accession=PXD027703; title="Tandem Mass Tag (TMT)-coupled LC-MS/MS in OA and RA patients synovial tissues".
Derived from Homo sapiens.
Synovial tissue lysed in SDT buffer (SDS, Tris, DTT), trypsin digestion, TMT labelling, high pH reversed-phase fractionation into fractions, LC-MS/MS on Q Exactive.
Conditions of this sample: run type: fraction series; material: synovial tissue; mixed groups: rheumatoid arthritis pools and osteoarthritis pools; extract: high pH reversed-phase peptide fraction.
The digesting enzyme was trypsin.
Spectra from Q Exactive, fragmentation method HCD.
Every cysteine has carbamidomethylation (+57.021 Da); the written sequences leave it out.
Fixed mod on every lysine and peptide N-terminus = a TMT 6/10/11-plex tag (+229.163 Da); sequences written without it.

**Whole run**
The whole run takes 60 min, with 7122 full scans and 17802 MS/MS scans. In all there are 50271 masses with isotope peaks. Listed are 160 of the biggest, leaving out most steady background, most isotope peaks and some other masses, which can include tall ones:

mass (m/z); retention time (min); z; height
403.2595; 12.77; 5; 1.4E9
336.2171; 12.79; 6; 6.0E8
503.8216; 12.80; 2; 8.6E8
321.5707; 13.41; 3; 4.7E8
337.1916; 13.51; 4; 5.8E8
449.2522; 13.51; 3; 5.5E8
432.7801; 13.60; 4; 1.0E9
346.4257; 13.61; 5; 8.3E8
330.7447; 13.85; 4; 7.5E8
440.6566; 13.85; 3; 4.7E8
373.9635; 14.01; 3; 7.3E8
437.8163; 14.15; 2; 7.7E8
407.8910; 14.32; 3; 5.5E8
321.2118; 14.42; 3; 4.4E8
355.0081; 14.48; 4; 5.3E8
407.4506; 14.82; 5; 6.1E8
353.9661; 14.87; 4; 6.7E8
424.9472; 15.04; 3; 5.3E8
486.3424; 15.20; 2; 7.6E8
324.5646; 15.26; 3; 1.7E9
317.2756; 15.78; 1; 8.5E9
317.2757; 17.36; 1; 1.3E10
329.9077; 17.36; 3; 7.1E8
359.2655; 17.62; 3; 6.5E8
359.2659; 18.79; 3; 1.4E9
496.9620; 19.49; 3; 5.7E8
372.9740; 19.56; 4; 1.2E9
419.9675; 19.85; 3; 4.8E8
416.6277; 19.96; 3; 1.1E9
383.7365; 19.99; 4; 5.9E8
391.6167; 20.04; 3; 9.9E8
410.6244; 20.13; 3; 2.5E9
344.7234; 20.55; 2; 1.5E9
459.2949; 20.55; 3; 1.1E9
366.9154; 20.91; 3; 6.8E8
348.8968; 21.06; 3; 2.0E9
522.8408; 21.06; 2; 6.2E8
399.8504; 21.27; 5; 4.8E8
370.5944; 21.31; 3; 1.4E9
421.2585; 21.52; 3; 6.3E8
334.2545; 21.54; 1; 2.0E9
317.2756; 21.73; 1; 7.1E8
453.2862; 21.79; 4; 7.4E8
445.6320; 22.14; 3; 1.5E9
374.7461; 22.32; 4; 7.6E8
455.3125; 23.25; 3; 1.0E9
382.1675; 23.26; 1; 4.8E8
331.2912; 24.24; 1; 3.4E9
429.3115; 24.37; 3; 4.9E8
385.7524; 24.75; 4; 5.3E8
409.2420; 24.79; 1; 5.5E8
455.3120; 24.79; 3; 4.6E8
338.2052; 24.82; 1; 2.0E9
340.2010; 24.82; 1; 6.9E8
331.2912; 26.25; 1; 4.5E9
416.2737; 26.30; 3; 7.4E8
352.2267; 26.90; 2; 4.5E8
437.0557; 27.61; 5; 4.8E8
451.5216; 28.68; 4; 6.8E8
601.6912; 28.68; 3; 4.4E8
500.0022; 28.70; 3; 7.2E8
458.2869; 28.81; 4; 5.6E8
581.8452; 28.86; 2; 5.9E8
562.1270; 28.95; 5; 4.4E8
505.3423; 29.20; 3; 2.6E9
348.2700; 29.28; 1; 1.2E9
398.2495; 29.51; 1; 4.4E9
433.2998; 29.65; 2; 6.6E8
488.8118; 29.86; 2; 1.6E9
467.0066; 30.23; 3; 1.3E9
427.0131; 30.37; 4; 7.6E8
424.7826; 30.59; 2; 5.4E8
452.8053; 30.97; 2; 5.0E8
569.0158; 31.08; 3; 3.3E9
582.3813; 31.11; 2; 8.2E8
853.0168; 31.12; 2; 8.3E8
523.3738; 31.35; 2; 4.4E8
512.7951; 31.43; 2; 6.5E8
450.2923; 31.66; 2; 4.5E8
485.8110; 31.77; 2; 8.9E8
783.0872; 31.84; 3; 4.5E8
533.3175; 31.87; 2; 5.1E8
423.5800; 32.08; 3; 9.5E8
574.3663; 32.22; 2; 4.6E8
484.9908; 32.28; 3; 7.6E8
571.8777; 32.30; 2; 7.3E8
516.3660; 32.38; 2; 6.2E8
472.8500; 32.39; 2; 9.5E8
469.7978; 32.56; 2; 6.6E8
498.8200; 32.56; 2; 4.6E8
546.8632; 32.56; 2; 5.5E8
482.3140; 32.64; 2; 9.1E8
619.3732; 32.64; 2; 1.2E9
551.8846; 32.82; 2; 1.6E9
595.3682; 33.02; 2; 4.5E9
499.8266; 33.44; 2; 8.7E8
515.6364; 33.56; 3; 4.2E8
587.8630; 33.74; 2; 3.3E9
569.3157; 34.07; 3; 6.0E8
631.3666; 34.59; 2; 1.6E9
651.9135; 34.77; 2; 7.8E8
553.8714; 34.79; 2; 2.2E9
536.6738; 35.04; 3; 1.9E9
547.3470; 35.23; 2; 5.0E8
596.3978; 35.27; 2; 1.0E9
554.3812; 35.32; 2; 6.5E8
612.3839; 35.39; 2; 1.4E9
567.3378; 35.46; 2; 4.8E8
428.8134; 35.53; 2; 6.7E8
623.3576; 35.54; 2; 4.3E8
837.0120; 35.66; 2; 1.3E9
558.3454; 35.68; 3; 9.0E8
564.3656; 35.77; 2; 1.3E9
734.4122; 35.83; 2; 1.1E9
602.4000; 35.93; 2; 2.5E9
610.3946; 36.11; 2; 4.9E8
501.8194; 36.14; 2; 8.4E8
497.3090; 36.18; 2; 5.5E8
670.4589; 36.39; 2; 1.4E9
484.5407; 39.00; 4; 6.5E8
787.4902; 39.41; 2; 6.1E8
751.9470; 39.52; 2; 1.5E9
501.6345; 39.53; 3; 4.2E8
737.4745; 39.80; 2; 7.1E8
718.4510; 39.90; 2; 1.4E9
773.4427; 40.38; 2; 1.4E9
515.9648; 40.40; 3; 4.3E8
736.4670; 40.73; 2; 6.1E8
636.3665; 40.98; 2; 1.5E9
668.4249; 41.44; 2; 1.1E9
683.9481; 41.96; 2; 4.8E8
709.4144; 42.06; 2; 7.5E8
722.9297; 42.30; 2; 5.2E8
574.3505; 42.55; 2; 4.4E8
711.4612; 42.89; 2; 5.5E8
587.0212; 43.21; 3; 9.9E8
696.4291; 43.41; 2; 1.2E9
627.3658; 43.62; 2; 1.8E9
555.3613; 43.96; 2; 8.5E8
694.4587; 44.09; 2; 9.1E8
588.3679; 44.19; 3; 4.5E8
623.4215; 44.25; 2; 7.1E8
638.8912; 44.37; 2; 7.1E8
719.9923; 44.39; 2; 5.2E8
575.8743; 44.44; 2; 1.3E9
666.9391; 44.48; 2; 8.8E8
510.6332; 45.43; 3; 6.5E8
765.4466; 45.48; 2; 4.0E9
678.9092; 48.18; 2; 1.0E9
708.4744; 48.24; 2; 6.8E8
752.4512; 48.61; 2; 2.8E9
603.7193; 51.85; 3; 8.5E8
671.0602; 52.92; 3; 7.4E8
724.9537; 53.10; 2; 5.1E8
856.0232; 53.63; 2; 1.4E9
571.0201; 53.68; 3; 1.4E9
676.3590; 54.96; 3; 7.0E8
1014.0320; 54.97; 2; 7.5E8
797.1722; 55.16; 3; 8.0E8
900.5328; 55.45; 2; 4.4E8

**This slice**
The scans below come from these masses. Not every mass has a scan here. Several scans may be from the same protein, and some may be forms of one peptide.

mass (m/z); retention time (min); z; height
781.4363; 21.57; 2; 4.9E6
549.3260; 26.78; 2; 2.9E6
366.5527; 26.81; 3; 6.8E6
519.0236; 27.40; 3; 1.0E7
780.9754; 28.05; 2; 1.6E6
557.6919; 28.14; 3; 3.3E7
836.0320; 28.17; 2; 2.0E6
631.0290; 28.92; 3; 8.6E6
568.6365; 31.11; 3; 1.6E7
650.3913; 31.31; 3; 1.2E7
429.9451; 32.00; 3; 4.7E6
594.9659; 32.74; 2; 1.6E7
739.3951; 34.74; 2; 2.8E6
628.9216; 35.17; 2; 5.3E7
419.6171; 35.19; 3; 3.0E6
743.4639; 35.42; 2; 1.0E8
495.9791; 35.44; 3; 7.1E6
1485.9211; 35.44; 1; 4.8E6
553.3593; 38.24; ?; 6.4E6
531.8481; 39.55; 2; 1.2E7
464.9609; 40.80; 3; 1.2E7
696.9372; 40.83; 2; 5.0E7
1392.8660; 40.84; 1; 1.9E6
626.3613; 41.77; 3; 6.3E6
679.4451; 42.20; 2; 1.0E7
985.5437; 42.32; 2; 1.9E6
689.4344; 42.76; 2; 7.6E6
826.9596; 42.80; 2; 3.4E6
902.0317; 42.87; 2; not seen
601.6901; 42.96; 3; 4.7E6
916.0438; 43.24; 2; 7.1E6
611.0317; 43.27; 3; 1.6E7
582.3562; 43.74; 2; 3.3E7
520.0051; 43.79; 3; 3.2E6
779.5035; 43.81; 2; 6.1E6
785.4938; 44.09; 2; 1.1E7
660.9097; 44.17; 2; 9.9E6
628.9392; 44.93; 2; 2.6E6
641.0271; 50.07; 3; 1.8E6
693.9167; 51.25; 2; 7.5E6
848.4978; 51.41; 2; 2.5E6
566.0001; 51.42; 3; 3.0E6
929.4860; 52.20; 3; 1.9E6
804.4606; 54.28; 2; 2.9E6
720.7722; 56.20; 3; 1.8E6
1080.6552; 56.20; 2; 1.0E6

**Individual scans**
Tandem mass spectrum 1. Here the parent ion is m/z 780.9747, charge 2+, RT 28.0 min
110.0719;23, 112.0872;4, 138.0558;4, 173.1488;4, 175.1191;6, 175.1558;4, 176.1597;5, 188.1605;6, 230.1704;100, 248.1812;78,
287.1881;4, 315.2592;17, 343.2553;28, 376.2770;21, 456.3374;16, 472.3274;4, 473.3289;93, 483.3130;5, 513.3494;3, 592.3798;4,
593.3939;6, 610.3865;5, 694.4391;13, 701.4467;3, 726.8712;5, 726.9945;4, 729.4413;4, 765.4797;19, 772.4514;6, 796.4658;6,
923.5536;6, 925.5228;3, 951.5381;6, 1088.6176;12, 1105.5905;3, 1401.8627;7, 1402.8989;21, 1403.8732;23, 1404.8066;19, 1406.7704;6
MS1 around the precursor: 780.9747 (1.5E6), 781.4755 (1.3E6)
Fragment annotation: 110.0719 immonium H, 230.1704 cleaved tag, 315.2592 a1, 343.2553 b1, 376.2770 y1, 456.3374 b2, 473.3289 y2, 592.3798 y3-H2O, 593.3939 b3, 610.3865 y3, 694.4391 b4, 765.4797 b5, 772.4514 parent-NH3++, 796.4658 y4, 951.5381 y6-NH3, 1088.6176 b7, 1105.5905 y7
What it could be:
  ILHTAWHPK (confidence 99%)
From: Serine/threonine-protein phosphatase 2A 55 kDa regulatory subunit B alpha isoform (PPP2R2A, P63151)

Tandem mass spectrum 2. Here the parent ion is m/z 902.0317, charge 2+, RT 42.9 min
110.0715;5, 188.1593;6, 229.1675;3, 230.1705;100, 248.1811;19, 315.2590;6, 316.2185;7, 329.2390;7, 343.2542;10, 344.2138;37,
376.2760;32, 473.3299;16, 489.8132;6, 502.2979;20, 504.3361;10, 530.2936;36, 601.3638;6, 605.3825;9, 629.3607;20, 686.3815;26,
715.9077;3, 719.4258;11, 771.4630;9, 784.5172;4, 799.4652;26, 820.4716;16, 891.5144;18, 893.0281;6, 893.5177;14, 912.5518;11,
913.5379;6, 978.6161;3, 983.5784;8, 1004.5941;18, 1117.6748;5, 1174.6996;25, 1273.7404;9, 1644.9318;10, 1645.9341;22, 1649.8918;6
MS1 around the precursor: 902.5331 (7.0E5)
Fragment annotation: 230.1705 cleaved tag, 316.2185 a1, 344.2138 b1, 376.2760 y1, 502.2979 a2, 504.3361 y2, 530.2936 b2, 601.3638 a3, 605.3825 y3, 629.3607 b3, 686.3815 b4, 719.4258 y4, 799.4652 b5, 820.4716 y5, 891.5144 y6, 893.0281 parent-H2O++, 893.5177 parent-NH3++, 912.5518 b6, 983.5784 b7, 1004.5941 y7, 1117.6748 y8, 1174.6996 y9
What it could be:
  NWVGILATNTQK (confidence 99%)
From: Interferon-induced GTP-binding protein Mx2 (MX2, P20592)

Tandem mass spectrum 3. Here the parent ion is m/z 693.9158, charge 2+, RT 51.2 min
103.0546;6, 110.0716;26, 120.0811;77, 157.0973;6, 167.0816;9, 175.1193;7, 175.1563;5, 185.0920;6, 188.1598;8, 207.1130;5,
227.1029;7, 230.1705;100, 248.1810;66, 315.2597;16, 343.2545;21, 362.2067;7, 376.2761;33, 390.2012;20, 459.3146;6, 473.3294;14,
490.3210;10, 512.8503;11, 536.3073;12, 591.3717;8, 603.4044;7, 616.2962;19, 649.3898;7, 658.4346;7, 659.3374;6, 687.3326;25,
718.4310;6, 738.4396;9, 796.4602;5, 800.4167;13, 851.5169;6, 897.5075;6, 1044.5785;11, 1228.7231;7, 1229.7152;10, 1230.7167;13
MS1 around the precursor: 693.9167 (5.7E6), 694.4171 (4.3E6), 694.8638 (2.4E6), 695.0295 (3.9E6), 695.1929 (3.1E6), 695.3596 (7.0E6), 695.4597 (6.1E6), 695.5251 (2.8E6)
Fragment annotation: 120.0811 immonium F, 230.1705 cleaved tag, 315.2597 a1, 343.2545 b1, 362.2067 int TFI, 376.2761 y1, 490.3210 b2, 536.3073 y2, 591.3717 b3, 649.3898 y3, 738.4396 b4, 796.4602 y4, 851.5169 b5, 897.5075 y5, 1044.5785 y6
What it could be:
  IFTFICK (confidence 99%)
From: PTB domain-containing engulfment adapter protein 1 (GULP1, Q9UBP9)

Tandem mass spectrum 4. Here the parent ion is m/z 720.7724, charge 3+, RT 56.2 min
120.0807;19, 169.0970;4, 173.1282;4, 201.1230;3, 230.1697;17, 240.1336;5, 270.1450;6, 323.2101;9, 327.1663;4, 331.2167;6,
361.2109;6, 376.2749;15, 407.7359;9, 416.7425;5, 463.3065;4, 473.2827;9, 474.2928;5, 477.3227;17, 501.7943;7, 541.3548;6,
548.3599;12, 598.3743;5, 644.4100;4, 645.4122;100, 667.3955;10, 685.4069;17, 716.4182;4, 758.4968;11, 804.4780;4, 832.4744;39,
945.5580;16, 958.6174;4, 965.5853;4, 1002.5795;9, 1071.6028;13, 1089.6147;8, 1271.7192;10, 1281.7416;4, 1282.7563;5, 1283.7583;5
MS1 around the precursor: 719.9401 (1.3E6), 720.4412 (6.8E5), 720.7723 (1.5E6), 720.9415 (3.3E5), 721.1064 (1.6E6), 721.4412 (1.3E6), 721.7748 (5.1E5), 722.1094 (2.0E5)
Fragment annotation: 120.0807 immonium F, 169.0970 int PA, 173.1282 int SL-CO, 201.1230 int SL, 230.1697 cleaved tag, 270.1450 int PAT, 323.2101 y4++, 331.2167 b1, 376.2749 y1, 477.3227 y2, 541.3548 b3, 548.3599 y3, 598.3743 b4, 645.4122 y4, 667.3955 b5-H2O, 685.4069 b5, 758.4968 y5, 804.4780 a6, 832.4744 b6, 945.5580 b7, 958.6174 y7, 1002.5795 b8, 1071.6028 b9-H2O, 1089.6147 b9, 1271.7192 b11-H2O
What it could be:
  TPIGSFLGSLSLLPATK (confidence 99%)
From: Acetyl-CoA acetyltransferase, mitochondrial (ACAT1, P24752)

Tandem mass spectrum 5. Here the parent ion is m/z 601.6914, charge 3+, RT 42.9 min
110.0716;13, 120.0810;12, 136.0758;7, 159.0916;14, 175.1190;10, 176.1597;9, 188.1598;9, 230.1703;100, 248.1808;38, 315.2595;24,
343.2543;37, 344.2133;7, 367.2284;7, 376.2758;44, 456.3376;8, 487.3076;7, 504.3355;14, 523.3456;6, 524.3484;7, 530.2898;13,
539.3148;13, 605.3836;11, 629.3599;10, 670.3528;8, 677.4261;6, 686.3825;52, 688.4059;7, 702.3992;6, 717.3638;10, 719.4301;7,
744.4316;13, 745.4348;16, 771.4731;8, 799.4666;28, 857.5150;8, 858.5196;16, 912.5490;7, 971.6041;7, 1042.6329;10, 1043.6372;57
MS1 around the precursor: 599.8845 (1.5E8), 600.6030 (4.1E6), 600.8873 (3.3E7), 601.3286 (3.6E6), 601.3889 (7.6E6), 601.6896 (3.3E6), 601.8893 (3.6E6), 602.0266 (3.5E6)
The same neutral mass as scan 2, in a different charge state and at about the same time. Shared peaks include that scan's b3, b4, b5, b6, y1, y2, y3 and y4.
Fragment annotation: 159.0916 immonium W, 230.1703 cleaved tag, 344.2133 b1, 376.2758 y1, 487.3076 y2-NH3, 504.3355 y2, 530.2898 b2, 605.3836 y3, 629.3599 b3, 686.3825 b4, 702.3992 y4-NH3, 719.4301 y4, 771.4731 a5, 799.4666 b5, 912.5490 b6
What it could be:
  NWVGILATNTQK (confidence 99%)
From: Interferon-induced GTP-binding protein Mx2 (MX2, P20592)

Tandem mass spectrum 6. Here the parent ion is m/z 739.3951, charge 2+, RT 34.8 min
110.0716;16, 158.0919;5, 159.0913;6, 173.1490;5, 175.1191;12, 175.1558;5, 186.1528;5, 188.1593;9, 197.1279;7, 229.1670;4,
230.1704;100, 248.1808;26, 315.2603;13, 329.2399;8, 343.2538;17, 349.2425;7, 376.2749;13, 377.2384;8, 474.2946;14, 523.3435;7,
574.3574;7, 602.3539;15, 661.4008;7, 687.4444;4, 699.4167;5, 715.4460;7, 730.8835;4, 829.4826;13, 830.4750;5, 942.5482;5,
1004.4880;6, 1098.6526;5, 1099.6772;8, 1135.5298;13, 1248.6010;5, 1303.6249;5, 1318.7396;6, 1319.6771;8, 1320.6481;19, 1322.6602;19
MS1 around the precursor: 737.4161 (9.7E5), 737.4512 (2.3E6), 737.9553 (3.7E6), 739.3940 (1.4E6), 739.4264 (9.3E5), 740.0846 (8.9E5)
Fragment annotation: 158.0919 y1-NH3, 175.1191 y1, 230.1704 cleaved tag, 315.2603 a1, 343.2538 b1, 474.2946 b2, 574.3574 a3, 602.3539 b3, 687.4444 a4, 715.4460 b4, 730.8835 parent-NH3++, 829.4826 b5, 942.5482 b6, 1004.4880 y8, 1135.5298 y9
What it could be:
  LMQLNLCSNR (confidence 99%)
From: Osteomodulin (OMD, Q99983)

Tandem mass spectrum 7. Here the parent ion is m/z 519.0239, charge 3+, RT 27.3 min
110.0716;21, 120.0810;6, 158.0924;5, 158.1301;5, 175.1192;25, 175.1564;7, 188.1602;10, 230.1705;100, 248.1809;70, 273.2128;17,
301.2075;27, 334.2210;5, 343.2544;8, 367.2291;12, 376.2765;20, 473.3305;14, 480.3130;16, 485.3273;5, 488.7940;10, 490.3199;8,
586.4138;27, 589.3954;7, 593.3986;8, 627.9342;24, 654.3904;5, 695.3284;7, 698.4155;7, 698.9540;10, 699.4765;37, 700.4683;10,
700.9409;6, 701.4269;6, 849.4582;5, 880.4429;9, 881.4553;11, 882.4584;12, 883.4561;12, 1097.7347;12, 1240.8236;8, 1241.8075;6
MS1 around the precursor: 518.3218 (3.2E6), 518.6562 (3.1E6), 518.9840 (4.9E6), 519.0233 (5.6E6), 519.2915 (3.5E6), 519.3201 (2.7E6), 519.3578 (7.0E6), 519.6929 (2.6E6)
Fragment annotation: 230.1705 cleaved tag, 273.2128 a1, 301.2075 b1, 376.2765 y1, 485.3273 b5++, 586.4138 y3, 627.9342 y7++
What it could be:
  APLTKPLK (confidence 90%)
From: C-reactive protein (CRP, P02741)

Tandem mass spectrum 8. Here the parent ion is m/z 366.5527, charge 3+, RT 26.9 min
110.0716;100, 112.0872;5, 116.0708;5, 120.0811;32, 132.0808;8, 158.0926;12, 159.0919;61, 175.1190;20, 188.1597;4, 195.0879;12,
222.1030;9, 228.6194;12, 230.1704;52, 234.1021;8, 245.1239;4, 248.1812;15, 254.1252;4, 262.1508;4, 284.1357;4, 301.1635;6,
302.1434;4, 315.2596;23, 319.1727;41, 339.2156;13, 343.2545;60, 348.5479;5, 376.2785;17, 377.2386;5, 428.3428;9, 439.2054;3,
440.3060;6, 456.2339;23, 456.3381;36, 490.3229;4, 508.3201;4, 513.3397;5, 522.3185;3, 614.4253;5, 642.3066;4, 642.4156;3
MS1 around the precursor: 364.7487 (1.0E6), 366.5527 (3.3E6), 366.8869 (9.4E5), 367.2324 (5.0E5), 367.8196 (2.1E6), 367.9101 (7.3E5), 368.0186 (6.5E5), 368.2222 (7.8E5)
Fragment annotation: 110.0716 immonium H, 112.0872 immonium R-NH3, 158.0926 y1-NH3, 159.0919 immonium W, 175.1190 y1, 195.0879 int HG, 228.6194 y4++, 230.1704 cleaved tag, 245.1239 y2-NH3, 262.1508 y2, 301.1635 y3-H2O, 302.1434 y3-NH3, 315.2596 a1, 319.1727 y3, 343.2545 b1, 428.3428 a2, 439.2054 y4-NH3, 456.2339 y4, 456.3381 b2, 614.4253 a3, 642.3066 y5, 642.4156 b3
What it could be:
  LLWHGSR (confidence 99%)
From: Poly [ADP-ribose] polymerase 1 (PARP1, P09874) (or a close relative)

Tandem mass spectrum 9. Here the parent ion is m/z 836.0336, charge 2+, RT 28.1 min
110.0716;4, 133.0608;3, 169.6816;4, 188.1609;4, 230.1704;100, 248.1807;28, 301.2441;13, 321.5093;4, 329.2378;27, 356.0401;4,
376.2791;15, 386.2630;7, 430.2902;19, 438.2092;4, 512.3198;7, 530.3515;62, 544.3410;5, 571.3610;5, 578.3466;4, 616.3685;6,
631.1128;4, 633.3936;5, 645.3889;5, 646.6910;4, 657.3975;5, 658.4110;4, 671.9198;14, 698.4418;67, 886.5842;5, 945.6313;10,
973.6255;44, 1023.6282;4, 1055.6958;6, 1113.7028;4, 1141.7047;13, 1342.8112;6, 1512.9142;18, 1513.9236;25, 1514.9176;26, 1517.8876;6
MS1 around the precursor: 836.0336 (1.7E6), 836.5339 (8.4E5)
Fragment annotation: 230.1704 cleaved tag, 301.2441 a1, 329.2378 b1, 376.2791 y1, 430.2902 b2, 530.3515 y3, 571.3610 b6++, 616.3685 b3, 645.3889 int TWK, 671.9198 y8++, 698.4418 y5, 945.6313 a4, 973.6255 b4, 1055.6958 y6, 1141.7047 b6, 1342.8112 y8
What it could be:
  VTWKPAPGK (confidence 99%)
From: Collagen alpha-1(XII) chain (COL12A1, Q99715)

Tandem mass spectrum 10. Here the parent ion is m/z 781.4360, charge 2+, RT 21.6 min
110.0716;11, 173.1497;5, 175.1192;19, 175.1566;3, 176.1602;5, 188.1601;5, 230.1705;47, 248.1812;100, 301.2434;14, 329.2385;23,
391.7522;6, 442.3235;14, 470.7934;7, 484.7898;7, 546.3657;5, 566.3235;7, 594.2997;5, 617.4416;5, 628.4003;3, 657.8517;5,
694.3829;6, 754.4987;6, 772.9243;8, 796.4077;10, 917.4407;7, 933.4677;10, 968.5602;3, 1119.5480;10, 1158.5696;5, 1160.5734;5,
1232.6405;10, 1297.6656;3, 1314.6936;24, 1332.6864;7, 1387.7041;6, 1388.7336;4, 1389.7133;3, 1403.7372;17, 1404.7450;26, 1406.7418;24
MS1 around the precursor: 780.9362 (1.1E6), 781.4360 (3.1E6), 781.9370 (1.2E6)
Fragment annotation: 110.0716 immonium H, 175.1192 y1, 230.1705 cleaved tag, 301.2434 a1, 329.2385 b1, 442.3235 b2, 628.4003 b3, 796.4077 y8, 933.4677 y9, 1119.5480 y10, 1232.6405 y11
What it could be:
  VIWHGSSPHGVR isolated at M+1 (confidence 85%)
  other (confidence 15%)
From: Collagen alpha-1(XV) chain (COL15A1, P39059)

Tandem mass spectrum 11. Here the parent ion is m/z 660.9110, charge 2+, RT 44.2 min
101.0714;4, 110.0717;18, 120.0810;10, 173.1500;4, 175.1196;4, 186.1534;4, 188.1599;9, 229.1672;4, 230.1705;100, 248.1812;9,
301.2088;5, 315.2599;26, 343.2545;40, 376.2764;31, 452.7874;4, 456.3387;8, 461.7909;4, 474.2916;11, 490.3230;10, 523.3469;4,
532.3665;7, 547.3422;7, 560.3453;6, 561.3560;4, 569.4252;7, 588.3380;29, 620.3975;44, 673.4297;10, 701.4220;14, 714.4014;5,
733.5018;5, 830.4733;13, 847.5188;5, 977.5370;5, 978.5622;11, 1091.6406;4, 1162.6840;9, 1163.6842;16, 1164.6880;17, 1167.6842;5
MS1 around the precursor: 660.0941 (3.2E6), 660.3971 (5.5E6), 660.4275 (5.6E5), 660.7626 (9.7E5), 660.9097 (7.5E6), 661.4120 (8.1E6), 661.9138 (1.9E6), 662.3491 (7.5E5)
Fragment annotation: 120.0810 immonium F, 230.1705 cleaved tag, 315.2599 a1, 343.2545 b1, 376.2764 y1, 474.2916 b2, 523.3469 y2, 560.3453 a3, 588.3380 b3, 620.3975 y3, 673.4297 a4, 701.4220 b4, 847.5188 y5, 978.5622 y6
What it could be:
  IMNLPFK (confidence 99%)
From: RNA-binding protein 12B (RBM12B, Q8IXT5)

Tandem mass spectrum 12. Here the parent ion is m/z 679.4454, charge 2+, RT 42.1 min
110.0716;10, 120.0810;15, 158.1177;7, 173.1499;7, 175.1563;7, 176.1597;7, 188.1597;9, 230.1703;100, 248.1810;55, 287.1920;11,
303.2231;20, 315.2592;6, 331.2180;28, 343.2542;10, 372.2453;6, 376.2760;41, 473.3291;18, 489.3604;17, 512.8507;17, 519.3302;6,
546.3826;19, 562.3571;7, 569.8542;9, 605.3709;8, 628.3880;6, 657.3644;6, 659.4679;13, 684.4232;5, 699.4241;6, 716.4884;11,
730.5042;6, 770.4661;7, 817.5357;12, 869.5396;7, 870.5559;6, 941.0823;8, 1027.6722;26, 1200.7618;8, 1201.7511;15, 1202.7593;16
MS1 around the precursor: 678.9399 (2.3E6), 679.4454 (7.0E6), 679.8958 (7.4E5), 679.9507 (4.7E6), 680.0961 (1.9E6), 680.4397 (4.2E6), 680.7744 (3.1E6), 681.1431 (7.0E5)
Fragment annotation: 230.1703 cleaved tag, 303.2231 a1, 331.2180 b1, 376.2760 y1, 489.3604 y2, 546.3826 y3, 628.3880 b4, 659.4679 y4, 699.4241 b5, 730.5042 y5, 817.5357 y6, 1027.6722 y8
What it could be:
  TPLSALGLK (confidence 99%)
From: Tensin-1 (TNS1, Q9HBL0)

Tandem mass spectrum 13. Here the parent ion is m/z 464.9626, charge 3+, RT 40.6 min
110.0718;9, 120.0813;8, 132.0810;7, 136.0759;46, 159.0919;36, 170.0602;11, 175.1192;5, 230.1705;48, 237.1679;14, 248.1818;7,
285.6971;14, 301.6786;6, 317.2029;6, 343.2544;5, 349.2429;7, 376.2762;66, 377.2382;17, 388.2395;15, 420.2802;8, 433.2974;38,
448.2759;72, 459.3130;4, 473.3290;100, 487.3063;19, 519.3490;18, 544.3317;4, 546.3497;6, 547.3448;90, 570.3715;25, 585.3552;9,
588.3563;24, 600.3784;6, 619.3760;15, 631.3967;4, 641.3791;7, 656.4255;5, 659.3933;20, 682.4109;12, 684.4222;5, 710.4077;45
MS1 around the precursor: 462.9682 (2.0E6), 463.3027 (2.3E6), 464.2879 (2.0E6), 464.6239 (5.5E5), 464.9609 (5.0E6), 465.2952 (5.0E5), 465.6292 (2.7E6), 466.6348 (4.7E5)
Fragment annotation: 120.0813 immonium F, 136.0759 immonium Y, 230.1705 cleaved tag, 237.1679 y2++, 285.6971 y3++, 349.2429 a1, 376.2762 y1, 377.2382 b1, 420.2802 a2, 448.2759 b2, 473.3290 y2, 519.3490 a3, 547.3448 b3, 682.4109 a4, 710.4077 b4
What it could be:
  FAVYLPPK (confidence 99%)
From: S-formylglutathione hydrolase (ESD, P10768)

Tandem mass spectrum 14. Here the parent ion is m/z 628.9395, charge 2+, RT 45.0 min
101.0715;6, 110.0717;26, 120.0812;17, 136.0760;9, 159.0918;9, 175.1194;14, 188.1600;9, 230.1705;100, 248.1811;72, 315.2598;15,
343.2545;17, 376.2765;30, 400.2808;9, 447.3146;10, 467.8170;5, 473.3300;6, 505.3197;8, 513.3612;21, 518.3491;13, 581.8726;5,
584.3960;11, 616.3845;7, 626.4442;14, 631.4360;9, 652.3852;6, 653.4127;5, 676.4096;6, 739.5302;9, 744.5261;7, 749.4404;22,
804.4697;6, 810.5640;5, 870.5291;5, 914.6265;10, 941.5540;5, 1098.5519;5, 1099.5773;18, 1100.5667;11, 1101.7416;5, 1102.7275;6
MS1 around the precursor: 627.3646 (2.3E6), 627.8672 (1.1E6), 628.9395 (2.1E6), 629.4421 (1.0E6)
Fragment annotation: 230.1705 cleaved tag, 315.2598 a1, 343.2545 b1, 376.2765 y1, 400.2808 b2, 447.3146 y2, 513.3612 b3, 518.3491 y3, 626.4442 b4, 631.4360 y4, 739.5302 b5, 744.5261 y5, 810.5640 b6, 914.6265 y7
What it could be:
  IGLLLAAK (confidence 99%)
From: Metalloendopeptidase OMA1, mitochondrial (OMA1, Q96E52)

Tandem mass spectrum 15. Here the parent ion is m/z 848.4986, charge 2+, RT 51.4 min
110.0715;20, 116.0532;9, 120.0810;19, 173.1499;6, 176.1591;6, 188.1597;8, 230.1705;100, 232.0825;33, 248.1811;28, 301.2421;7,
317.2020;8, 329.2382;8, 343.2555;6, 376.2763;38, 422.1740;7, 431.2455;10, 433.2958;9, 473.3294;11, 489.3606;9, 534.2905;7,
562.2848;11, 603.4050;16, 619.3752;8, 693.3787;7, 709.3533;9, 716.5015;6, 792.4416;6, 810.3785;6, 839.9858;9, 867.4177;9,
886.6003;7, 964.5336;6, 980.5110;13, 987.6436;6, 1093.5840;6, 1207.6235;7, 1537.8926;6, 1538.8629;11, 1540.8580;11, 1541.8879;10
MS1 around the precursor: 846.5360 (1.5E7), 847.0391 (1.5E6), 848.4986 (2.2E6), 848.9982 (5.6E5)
Fragment annotation: 120.0810 immonium F, 230.1705 cleaved tag, 317.2020 b1, 376.2763 y1, 431.2455 b2, 489.3606 y2, 534.2905 a3, 562.2848 b3, 603.4050 y3, 709.3533 b4, 839.9858 parent-NH3++, 867.4177 b6, 886.6003 y6, 980.5110 b7, 987.6436 y7, 1093.5840 b8, 1207.6235 b9
What it could be:
  SNMFTGLINLK (confidence 99%)
From: Toll-like receptor 3 (TLR3, O15455)

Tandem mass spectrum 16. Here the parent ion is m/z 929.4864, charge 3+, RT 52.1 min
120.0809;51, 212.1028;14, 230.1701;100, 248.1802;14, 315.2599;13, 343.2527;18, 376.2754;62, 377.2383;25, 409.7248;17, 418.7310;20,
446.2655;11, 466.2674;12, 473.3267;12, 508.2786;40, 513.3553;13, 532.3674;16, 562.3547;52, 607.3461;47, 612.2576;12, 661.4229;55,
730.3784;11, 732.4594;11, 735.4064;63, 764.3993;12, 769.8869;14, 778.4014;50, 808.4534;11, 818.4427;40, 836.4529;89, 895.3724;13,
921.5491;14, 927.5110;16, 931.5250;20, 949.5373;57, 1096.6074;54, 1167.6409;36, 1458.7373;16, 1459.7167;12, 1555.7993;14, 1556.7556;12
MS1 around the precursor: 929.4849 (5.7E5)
Fragment annotation: 120.0809 immonium F, 212.1028 int PN, 230.1701 cleaved tag, 376.2754 y1, 377.2383 b1, 508.2786 b2, 562.3547 y2, 607.3461 b3, 612.2576 int PPNTSD, 661.4229 y3, 732.4594 y4, 735.4064 b4, 808.4534 a5, 818.4427 b5-H2O, 836.4529 b5, 931.5250 b6-H2O, 949.5373 b6, 1096.6074 b7, 1167.6409 b8, 1458.7373 y11-CH4SO, 1555.7993 y12-CH4SO
What it could be:
  FMVQTIFAPPNTSDM(ox)EAVWK (confidence 99%)
From: Vesicle-associated membrane protein-associated protein A (VAPA, Q9P0L0)

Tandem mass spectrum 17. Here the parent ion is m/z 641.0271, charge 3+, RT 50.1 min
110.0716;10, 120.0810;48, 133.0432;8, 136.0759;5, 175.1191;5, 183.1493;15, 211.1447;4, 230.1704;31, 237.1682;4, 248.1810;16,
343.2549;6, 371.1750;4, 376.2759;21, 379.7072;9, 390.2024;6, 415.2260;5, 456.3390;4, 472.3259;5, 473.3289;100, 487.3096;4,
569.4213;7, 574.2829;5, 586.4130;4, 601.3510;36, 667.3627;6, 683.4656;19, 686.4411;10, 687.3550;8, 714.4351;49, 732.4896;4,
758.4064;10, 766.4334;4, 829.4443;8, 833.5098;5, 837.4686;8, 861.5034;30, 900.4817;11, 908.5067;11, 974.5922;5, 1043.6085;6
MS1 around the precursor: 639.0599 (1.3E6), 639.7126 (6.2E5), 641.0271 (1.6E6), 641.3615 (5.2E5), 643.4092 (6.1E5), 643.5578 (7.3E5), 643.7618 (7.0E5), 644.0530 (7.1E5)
Fragment annotation: 110.0716 immonium H, 133.0432 immonium C(cam), 175.1191 y1, 230.1704 cleaved tag, 390.2024 b1, 574.2829 b3, 667.3627 y6, 758.4064 b5, 766.4334 y7, 829.4443 b6, 837.4686 y8, 900.4817 b7, 908.5067 y9
What it could be:
  CPSIAAAIAAVNALHGR (confidence 99%)
From: RNA-binding protein 39 (RBM39, Q14498)

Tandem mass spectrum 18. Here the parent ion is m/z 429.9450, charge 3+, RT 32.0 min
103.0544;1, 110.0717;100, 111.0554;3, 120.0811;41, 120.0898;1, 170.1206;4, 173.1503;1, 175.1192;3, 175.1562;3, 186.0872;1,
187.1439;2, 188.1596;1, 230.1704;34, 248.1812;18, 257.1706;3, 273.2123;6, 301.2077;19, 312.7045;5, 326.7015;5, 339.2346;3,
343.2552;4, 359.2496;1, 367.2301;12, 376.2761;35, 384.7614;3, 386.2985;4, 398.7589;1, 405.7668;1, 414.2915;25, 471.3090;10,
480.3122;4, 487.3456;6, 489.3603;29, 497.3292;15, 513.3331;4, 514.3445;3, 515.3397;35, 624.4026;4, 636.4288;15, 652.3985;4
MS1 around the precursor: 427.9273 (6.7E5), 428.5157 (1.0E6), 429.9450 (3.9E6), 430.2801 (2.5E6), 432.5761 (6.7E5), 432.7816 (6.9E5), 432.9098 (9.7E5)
Fragment annotation: 110.0717 immonium H, 120.0811 immonium F, 230.1704 cleaved tag, 273.2123 a1, 301.2077 b1, 326.7015 b4++, 359.2496 y1-NH3, 376.2761 y1, 386.2985 a2, 414.2915 b2, 487.3456 a3, 489.3603 y2, 497.3292 b3-H2O, 515.3397 b3, 624.4026 a4, 636.4288 y3, 652.3985 b4
What it could be:
  ALTHFLK (confidence 99%)
From: Superkiller complex protein 3 (SKIC3, Q6PGP7)

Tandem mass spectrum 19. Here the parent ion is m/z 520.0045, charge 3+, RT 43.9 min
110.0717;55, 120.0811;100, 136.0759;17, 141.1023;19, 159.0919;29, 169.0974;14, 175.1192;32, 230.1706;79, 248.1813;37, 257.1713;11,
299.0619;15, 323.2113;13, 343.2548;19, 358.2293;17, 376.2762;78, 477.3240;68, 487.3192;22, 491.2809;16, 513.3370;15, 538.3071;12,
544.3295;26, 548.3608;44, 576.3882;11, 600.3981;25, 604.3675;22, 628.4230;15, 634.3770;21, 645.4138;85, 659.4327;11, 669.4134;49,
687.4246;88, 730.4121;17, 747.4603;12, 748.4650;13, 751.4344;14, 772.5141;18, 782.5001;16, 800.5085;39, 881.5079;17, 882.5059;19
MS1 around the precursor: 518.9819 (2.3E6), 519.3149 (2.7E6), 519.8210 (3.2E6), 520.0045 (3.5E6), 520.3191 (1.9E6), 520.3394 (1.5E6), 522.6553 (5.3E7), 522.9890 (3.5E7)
Relative to scan 4, the neutral mass is about 602.30 Da lighter. Shared peaks include scan 4's y1, y2, y3, y4 and y4++. Shifted by that mass: scan 4's b7 to 343.2548 (b1 here).
Fragment annotation: 141.1023 int PA-CO, 169.0974 int PA, 230.1706 cleaved tag, 323.2113 y4++, 343.2548 b1, 376.2762 y1, 477.3240 y2, 548.3608 y3, 600.3981 b4, 645.4138 y4, 659.4327 a5, 669.4134 b5-H2O, 687.4246 b5, 772.5141 a6, 782.5001 b6-H2O, 800.5085 b6
What it could be:
  LGSLSLLPATK (confidence 99%)
From: Acetyl-CoA acetyltransferase, mitochondrial (ACAT1, P24752)

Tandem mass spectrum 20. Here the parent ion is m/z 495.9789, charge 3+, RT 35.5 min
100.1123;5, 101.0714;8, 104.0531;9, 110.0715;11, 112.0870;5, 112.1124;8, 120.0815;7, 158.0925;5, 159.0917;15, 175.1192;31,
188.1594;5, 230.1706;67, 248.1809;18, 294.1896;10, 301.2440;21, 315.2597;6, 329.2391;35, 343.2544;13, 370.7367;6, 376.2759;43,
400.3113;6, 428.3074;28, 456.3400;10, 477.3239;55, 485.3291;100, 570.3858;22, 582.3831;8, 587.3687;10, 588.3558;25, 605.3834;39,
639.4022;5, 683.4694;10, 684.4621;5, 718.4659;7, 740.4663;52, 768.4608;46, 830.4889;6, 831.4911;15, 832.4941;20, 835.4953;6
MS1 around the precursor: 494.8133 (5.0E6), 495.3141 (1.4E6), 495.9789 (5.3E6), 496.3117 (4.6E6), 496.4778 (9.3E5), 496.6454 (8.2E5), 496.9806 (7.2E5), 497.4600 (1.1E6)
Fragment annotation: 101.0714 immonium Q, 159.0917 immonium W, 230.1706 cleaved tag, 294.1896 y3-H2O++, 301.2440 a1, 329.2391 b1, 376.2759 y1, 400.3113 a2, 428.3074 b2, 477.3239 y2, 485.3291 b3, 582.3831 b4, 587.3687 y3-H2O, 588.3558 y3-NH3, 605.3834 y3, 718.4659 y4, 740.4663 a5, 768.4608 b5
What it could be:
  VVGPWIQTK (confidence 99%)
From: Alpha-actinin-4 (ACTN4, O43707)

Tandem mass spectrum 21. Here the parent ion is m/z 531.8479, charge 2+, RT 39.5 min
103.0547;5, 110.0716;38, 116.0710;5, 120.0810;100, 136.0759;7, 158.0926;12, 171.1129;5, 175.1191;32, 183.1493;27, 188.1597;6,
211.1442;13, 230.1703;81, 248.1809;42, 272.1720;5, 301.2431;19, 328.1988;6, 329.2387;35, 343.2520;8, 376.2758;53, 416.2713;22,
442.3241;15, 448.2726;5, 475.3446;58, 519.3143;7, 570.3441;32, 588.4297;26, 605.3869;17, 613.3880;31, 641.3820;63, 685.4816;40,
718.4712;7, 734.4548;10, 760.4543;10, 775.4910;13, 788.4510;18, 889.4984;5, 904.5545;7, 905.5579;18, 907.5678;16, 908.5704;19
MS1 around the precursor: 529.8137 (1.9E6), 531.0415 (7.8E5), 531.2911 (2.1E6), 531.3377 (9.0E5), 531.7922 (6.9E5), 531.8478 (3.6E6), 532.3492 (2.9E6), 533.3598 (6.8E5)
Fragment annotation: 136.0759 immonium Y, 158.0926 y1-NH3, 175.1191 y1, 230.1703 cleaved tag, 301.2431 a1, 328.1988 y3-NH3, 329.2387 b1, 442.3241 b2, 605.3869 b3, 718.4712 b4, 734.4548 y6, 775.4910 b5
What it could be:
  VIYLGLR (confidence 99%)
From: Collagen alpha-1(XV) chain (COL15A1, P39059)

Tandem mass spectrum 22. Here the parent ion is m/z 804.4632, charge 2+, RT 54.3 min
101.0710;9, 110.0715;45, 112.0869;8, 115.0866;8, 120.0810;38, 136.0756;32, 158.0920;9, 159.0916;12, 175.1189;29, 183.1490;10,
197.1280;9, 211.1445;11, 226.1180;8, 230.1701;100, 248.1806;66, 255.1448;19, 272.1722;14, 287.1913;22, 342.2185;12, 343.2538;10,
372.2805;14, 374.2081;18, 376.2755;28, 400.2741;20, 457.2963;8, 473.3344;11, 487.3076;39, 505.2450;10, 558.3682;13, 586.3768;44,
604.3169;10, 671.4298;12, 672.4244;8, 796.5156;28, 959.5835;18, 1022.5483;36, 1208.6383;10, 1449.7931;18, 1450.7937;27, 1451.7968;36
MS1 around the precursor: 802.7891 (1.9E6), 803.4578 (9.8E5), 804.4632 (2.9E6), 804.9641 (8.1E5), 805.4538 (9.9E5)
Fragment annotation: 112.0869 immonium R-NH3, 120.0810 immonium F, 136.0756 immonium Y, 158.0920 y1-NH3, 175.1189 y1, 183.1490 int PI-CO, 197.1280 int VP, 211.1445 int PI, 230.1701 cleaved tag, 255.1448 y2-NH3, 272.1722 y2, 287.1913 b1, 372.2805 a2, 374.2081 int PIY, 400.2741 b2, 487.3076 b3, 505.2450 int PIYM, 586.3768 b4, 604.3169 int PIYMV, 796.5156 b6, 959.5835 b7, 1022.5483 y8, 1208.6383 y10
What it could be:
  GLSVPIYMVFPR (confidence 99%)
From: Vacuolar protein sorting-associated protein 26C (VPS26C, O14972)

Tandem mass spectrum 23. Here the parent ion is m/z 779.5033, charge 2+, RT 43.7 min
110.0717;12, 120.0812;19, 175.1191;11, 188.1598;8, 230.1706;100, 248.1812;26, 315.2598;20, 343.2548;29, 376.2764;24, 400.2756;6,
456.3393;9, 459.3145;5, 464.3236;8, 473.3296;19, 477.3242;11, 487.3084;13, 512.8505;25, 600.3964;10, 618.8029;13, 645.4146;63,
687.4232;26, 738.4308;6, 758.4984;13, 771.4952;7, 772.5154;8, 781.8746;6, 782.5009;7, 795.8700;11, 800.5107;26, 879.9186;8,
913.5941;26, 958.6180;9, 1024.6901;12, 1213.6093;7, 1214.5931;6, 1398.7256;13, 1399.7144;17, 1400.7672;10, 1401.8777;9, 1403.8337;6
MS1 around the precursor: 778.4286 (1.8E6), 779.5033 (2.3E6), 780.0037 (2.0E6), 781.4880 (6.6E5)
Same neutral mass as scan 19, in a different charge state and at about the same time. Shared peaks include scan 19's b1, b4, b5, b6, y1, y2 and y4.
Fragment annotation: 230.1706 cleaved tag, 315.2598 a1, 343.2548 b1, 376.2764 y1, 400.2756 b2, 459.3145 a3, 477.3242 y2, 487.3084 b3, 600.3964 b4, 645.4146 y4, 687.4232 b5, 758.4984 y5, 772.5154 a6, 782.5009 b6-H2O, 800.5107 b6, 913.5941 b7, 958.6180 y7
What it could be:
  LGSLSLLPATK (confidence 99%)
From: Acetyl-CoA acetyltransferase, mitochondrial (ACAT1, P24752)

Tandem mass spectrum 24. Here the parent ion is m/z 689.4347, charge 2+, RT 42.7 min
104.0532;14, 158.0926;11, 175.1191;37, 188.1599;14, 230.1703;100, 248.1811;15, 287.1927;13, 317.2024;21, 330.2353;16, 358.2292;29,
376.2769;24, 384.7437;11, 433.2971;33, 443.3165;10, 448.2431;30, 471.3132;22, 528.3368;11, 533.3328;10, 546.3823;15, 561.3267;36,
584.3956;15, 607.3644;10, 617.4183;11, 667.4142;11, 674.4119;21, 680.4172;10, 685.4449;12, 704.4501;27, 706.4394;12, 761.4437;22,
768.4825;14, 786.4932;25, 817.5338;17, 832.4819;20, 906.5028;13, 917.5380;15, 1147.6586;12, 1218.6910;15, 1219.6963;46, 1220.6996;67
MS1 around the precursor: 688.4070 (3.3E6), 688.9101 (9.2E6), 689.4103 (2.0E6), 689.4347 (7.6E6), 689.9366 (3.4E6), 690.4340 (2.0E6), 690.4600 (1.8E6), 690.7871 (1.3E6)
Fragment annotation: 104.0532 immonium M, 230.1703 cleaved tag, 317.2024 b1, 376.2769 y1, 433.2971 y2, 448.2431 b2, 533.3328 a3, 546.3823 y3, 561.3267 b3, 617.4183 y4, 674.4119 b4, 704.4501 y5, 761.4437 b5, 817.5338 y6, 832.4819 b6
What it could be:
  SMLLSAIGK (confidence 99%)
From: ATP-binding cassette sub-family F member 2 (ABCF2, Q9UG63)

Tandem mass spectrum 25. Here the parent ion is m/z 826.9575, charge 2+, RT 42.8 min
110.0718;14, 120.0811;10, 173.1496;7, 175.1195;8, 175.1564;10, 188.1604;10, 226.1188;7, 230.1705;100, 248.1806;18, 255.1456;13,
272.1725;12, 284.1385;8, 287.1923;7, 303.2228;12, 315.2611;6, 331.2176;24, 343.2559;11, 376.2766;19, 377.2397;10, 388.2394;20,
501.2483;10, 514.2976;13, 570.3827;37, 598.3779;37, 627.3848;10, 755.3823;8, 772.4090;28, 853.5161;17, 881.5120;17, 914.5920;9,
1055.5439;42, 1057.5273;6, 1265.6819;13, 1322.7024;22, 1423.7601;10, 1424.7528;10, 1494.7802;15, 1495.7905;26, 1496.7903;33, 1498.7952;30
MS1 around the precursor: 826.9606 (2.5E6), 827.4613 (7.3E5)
Fragment annotation: 120.0811 immonium F, 175.1195 y1, 226.1188 int PAG, 230.1705 cleaved tag, 255.1456 y2-NH3, 272.1725 y2, 303.2228 a1, 331.2176 b1, 388.2394 b2, 501.2483 int PAGFQ, 570.3827 a4, 598.3779 b4, 755.3823 y7-NH3, 772.4090 y7, 853.5161 a6, 881.5120 b6, 1055.5439 y9, 1265.6819 y11, 1322.7024 y12
What it could be:
  TGPLPWPAGFQPR (confidence 99%)
From: Lethal(2) giant larvae protein homolog 1 (LLGL1, Q15334)

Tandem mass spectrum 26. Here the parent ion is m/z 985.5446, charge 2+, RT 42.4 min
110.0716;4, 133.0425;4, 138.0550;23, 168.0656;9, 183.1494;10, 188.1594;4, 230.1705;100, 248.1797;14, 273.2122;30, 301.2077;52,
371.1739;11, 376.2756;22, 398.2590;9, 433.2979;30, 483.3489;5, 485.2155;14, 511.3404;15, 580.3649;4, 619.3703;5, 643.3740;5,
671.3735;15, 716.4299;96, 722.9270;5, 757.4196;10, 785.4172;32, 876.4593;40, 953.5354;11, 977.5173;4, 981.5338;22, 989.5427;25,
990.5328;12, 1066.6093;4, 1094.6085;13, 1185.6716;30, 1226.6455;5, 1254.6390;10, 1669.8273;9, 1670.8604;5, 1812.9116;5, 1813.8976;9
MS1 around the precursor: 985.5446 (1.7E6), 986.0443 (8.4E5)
Fragment annotation: 133.0425 immonium C(cam), 230.1705 cleaved tag, 273.2122 a1, 301.2077 b1, 371.1739 int PIC, 376.2756 y1, 398.2590 b2, 433.2979 y2, 483.3489 a3, 485.2155 int PICN, 511.3404 b3, 619.3703 y3, 671.3735 b4, 716.4299 y4, 757.4196 a5, 785.4172 b5, 876.4593 y5, 981.5338 b7, 989.5427 y6, 1094.6085 b8, 1185.6716 y8, 1254.6390 b9
What it could be:
  APICNPVLCPWGK (confidence 99%)
From: S-formylglutathione hydrolase (ESD, P10768)

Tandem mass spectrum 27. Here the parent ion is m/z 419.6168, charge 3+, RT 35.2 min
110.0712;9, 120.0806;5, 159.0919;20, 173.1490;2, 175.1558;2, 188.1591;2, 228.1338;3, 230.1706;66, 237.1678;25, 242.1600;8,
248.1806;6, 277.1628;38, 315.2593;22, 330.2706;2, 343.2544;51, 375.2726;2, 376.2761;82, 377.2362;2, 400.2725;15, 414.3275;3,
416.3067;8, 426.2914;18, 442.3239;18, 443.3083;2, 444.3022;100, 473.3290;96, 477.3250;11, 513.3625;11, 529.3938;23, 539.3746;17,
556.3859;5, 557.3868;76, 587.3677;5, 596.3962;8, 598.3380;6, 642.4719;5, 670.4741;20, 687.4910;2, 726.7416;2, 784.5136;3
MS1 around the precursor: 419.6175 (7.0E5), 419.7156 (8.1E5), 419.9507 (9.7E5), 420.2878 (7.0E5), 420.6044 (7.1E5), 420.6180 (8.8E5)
Fragment annotation: 228.1338 int LN, 230.1706 cleaved tag, 237.1678 y2++, 315.2593 a1, 343.2544 b1, 376.2761 y1, 416.3067 a2, 426.2914 b2-H2O, 444.3022 b2, 473.3290 y2, 529.3938 a3, 539.3746 b3-H2O, 557.3868 b3, 587.3677 y3, 642.4719 a4, 670.4741 b4, 784.5136 b5
What it could be:
  LTLLNPK (confidence 98%)
From: ATP-citrate synthase (ACLY, P53396)

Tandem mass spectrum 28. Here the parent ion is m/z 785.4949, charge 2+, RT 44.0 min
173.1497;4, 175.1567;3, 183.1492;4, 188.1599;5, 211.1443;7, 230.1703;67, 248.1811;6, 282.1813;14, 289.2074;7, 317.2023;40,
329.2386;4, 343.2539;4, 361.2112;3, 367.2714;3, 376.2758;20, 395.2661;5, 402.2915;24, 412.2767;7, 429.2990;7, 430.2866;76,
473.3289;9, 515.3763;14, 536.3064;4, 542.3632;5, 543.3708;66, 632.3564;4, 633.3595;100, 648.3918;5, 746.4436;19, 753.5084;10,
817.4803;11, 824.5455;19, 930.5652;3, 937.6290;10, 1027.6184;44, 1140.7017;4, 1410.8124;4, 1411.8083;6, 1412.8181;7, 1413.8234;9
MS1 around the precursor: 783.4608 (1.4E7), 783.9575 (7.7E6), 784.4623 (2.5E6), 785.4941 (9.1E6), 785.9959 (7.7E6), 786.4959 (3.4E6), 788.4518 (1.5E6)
Fragment annotation: 183.1492 int IP-CO, 211.1443 int IP, 230.1703 cleaved tag, 282.1813 int PLA, 289.2074 a1, 317.2023 b1, 376.2758 y1, 395.2661 int IPLA, 402.2915 a2, 412.2767 b2-H2O, 430.2866 b2, 515.3763 a3, 536.3064 y2, 543.3708 b3, 633.3595 y3, 746.4436 y4, 753.5084 b5, 817.4803 y5, 824.5455 b6, 930.5652 y6, 937.6290 b7, 1027.6184 y7, 1140.7017 y8
What it could be:
  SIIPLALPCK (confidence 99%)
From: Tensin-1 (TNS1, Q9HBL0)

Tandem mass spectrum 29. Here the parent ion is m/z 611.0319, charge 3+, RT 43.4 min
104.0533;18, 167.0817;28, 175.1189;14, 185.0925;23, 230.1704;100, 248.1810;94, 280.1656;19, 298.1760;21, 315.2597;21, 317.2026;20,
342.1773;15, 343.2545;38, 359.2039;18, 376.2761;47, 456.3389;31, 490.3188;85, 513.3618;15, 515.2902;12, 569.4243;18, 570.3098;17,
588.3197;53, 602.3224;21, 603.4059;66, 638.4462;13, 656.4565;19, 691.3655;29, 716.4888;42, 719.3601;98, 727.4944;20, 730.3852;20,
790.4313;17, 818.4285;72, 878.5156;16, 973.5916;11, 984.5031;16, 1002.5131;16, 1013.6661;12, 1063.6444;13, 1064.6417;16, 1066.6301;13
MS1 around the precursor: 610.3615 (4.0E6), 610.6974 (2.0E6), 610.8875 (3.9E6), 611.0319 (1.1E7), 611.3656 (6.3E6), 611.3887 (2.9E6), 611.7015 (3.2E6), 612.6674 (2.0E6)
Fragment annotation: 104.0533 immonium M, 167.0817 int PS-H2O, 185.0925 int PS, 230.1704 cleaved tag, 280.1656 int PSI-H2O, 298.1760 int PSI, 317.2026 b1, 376.2761 y1, 490.3188 y2, 570.3098 b4-H2O, 588.3197 b4, 603.4059 y3, 691.3655 a5, 716.4888 y4, 719.3601 b5, 790.4313 a6, 818.4285 b6, 984.5031 b8-H2O, 1002.5131 b8, 1013.6661 y7
What it could be:
  SPSSMVPSILINK (confidence 99%)
From: Glutathione hydrolase 5 proenzyme (GGT5, P36269)

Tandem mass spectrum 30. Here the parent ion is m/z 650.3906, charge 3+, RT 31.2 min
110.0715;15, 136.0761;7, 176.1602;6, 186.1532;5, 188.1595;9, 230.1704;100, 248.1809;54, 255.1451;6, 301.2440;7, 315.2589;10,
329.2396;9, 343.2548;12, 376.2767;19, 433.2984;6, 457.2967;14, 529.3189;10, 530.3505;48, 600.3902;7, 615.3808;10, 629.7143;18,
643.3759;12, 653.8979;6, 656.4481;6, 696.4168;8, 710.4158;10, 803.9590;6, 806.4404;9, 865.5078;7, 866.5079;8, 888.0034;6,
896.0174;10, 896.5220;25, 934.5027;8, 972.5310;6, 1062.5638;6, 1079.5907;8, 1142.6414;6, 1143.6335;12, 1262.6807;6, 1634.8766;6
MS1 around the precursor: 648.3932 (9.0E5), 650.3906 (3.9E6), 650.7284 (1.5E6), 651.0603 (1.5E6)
Fragment annotation: 136.0761 immonium Y, 230.1704 cleaved tag, 315.2589 a1, 343.2548 b1, 376.2767 y1, 433.2984 y2, 457.2967 b2, 530.3505 y3, 615.3808 a3, 643.3759 b3, 653.8979 y7++, 710.4158 b7++, 803.9590 y9++, 806.4404 b4, 934.5027 b5, 1062.5638 b6
What it could be:
  LNWYQQKPGK (confidence 99%)
From: Immunoglobulin kappa variable 1-33 (IGKV1-33, P01594) (or a close relative)

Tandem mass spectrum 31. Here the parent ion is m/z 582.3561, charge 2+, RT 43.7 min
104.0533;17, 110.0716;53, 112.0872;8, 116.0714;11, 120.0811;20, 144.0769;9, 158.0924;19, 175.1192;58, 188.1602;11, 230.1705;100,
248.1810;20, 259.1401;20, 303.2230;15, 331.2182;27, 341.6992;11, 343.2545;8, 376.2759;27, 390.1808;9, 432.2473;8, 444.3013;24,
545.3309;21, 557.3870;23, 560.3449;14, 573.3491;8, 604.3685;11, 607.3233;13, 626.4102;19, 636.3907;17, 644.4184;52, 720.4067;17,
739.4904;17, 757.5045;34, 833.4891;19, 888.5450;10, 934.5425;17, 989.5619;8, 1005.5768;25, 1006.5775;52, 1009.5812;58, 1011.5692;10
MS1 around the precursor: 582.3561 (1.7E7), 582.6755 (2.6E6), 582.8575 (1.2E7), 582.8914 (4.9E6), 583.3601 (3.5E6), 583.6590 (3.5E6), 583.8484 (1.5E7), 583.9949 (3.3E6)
Fragment annotation: 104.0533 immonium M, 112.0872 immonium R-NH3, 158.0924 y1-NH3, 175.1192 y1, 230.1705 cleaved tag, 259.1401 y2-NH3, 303.2230 a1, 331.2182 b1, 390.1808 y3-NH3, 444.3013 b2, 557.3870 b3, 573.3491 parent-H2O++, 607.3233 y5, 626.4102 b4-H2O, 644.4184 b4, 720.4067 y6, 739.4904 b5-H2O, 757.5045 b5, 833.4891 y7, 888.5450 b6
What it could be:
  TILSLMTR (confidence 99%)
From: ATP-citrate synthase (ACLY, P53396)

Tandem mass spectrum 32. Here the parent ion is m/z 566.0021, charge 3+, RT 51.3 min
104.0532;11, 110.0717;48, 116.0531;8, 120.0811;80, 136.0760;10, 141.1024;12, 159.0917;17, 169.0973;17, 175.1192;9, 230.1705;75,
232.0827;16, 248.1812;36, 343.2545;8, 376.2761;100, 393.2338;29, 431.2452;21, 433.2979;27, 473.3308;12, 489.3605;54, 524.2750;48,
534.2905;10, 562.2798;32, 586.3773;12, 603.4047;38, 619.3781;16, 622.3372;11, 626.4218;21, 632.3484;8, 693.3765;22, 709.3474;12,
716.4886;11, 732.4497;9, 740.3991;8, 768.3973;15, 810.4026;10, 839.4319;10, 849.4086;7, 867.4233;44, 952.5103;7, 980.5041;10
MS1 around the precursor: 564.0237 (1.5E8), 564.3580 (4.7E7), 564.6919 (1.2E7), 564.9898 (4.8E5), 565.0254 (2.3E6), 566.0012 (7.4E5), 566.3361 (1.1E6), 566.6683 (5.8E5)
The same neutral mass as scan 15, at another charge and at about the same time. Shared peaks include that scan's b2, b3, b4, b6, b7, y1, y2 and y3.
Fragment annotation: 104.0532 immonium M, 120.0811 immonium F, 230.1705 cleaved tag, 376.2761 y1, 431.2452 b2, 489.3605 y2, 534.2905 a3, 562.2798 b3, 586.3773 y3-NH3, 603.4047 y3, 709.3474 b4, 716.4886 y4, 810.4026 b5, 839.4319 a6, 849.4086 b6-H2O, 867.4233 b6, 952.5103 a7, 980.5041 b7
What it could be:
  SNMFTGLINLK (confidence 99%)
From: Toll-like receptor 3 (TLR3, O15455)

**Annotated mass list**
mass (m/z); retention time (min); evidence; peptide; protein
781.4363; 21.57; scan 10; VIWHGSSPHGVR isolated at M+1; COL15A1
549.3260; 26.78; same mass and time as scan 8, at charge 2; LLWHGSR; PARP1 (or a close relative)
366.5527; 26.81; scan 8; LLWHGSR; PARP1 (or a close relative)
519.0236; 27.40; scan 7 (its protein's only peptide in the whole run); APLTKPLK; CRP (rests on one peptide)
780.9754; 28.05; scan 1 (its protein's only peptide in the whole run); ILHTAWHPK; PPP2R2A (rests on one peptide)
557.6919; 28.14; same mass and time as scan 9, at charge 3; VTWKPAPGK; COL12A1
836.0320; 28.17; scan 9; VTWKPAPGK; COL12A1
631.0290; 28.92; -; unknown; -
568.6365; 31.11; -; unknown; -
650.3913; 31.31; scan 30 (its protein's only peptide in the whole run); LNWYQQKPGK; IGKV1-33 (or a close relative) (rests on one peptide)
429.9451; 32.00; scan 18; ALTHFLK; SKIC3
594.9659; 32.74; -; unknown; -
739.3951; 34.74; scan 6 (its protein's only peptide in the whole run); LMQLNLCSNR; OMD (rests on one peptide)
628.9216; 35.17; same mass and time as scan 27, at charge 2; LTLLNPK; ACLY
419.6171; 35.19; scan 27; LTLLNPK; ACLY
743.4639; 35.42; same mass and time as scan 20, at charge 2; VVGPWIQTK; ACTN4
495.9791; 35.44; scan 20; VVGPWIQTK; ACTN4
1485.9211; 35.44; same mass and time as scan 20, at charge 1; VVGPWIQTK; ACTN4
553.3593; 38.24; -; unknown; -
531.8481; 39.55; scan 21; VIYLGLR; COL15A1
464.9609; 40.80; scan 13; FAVYLPPK; ESD
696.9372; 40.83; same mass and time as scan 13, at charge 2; FAVYLPPK; ESD
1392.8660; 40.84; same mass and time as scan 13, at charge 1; FAVYLPPK; ESD
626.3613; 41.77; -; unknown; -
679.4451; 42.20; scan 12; TPLSALGLK; TNS1
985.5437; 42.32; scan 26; APICNPVLCPWGK; ESD
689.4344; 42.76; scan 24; SMLLSAIGK; ABCF2
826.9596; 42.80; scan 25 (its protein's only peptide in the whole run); TGPLPWPAGFQPR; LLGL1 (rests on one peptide)
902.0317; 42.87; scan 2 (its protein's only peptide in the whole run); NWVGILATNTQK; MX2 (rests on one peptide)
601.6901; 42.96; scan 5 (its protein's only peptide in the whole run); NWVGILATNTQK; MX2 (rests on one peptide)
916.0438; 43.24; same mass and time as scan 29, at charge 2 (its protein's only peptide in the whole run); SPSSMVPSILINK; GGT5 (rests on one peptide)
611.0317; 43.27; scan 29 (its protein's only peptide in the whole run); SPSSMVPSILINK; GGT5 (rests on one peptide)
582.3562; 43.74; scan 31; TILSLMTR; ACLY
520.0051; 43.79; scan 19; LGSLSLLPATK; ACAT1
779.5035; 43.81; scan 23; LGSLSLLPATK; ACAT1
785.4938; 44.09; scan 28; SIIPLALPCK; TNS1
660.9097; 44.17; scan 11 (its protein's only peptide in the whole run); IMNLPFK; RBM12B (rests on one peptide)
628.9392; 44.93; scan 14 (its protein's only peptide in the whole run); IGLLLAAK; OMA1 (rests on one peptide)
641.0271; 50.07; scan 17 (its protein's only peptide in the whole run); CPSIAAAIAAVNALHGR; RBM39 (rests on one peptide)
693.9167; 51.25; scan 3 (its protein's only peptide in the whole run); IFTFICK; GULP1 (rests on one peptide)
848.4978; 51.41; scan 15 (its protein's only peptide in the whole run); SNMFTGLINLK; TLR3 (rests on one peptide)
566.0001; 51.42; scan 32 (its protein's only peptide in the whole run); SNMFTGLINLK; TLR3 (rests on one peptide)
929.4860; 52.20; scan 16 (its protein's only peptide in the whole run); FMVQTIFAPPNTSDM(ox)EAVWK; VAPA (rests on one peptide)
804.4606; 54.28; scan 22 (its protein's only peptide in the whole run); GLSVPIYMVFPR; VPS26C (rests on one peptide)
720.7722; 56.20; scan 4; TPIGSFLGSLSLLPATK; ACAT1
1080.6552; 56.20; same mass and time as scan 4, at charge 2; TPIGSFLGSLSLLPATK; ACAT1

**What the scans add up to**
- Scans 4, 19 and 23: 2 peptides of Acetyl-CoA acetyltransferase, mitochondrial (ACAT1, P24752). These scans cover residues 50-66 of its 427 residues.
- Scans 10 and 21: 2 peptides of Collagen alpha-1(XV) chain (COL15A1, P39059). These scans cover residues 117-123 and 1322-1333 of its 1388 residues.
- Scans 12 and 28: 2 peptides of Tensin-1 (TNS1, Q9HBL0). These scans cover residues 1103-1111 and 1662-1671 of its 1839 residues.
- Scans 13 and 26: 2 peptides of S-formylglutathione hydrolase (ESD, P10768). These scans cover residues 32-39 and 173-185 of its 282 residues.
- Scans 27 and 31: 2 peptides of ATP-citrate synthase (ACLY, P53396). These scans cover residues 266-272 and 322-329 of its 1101 residues.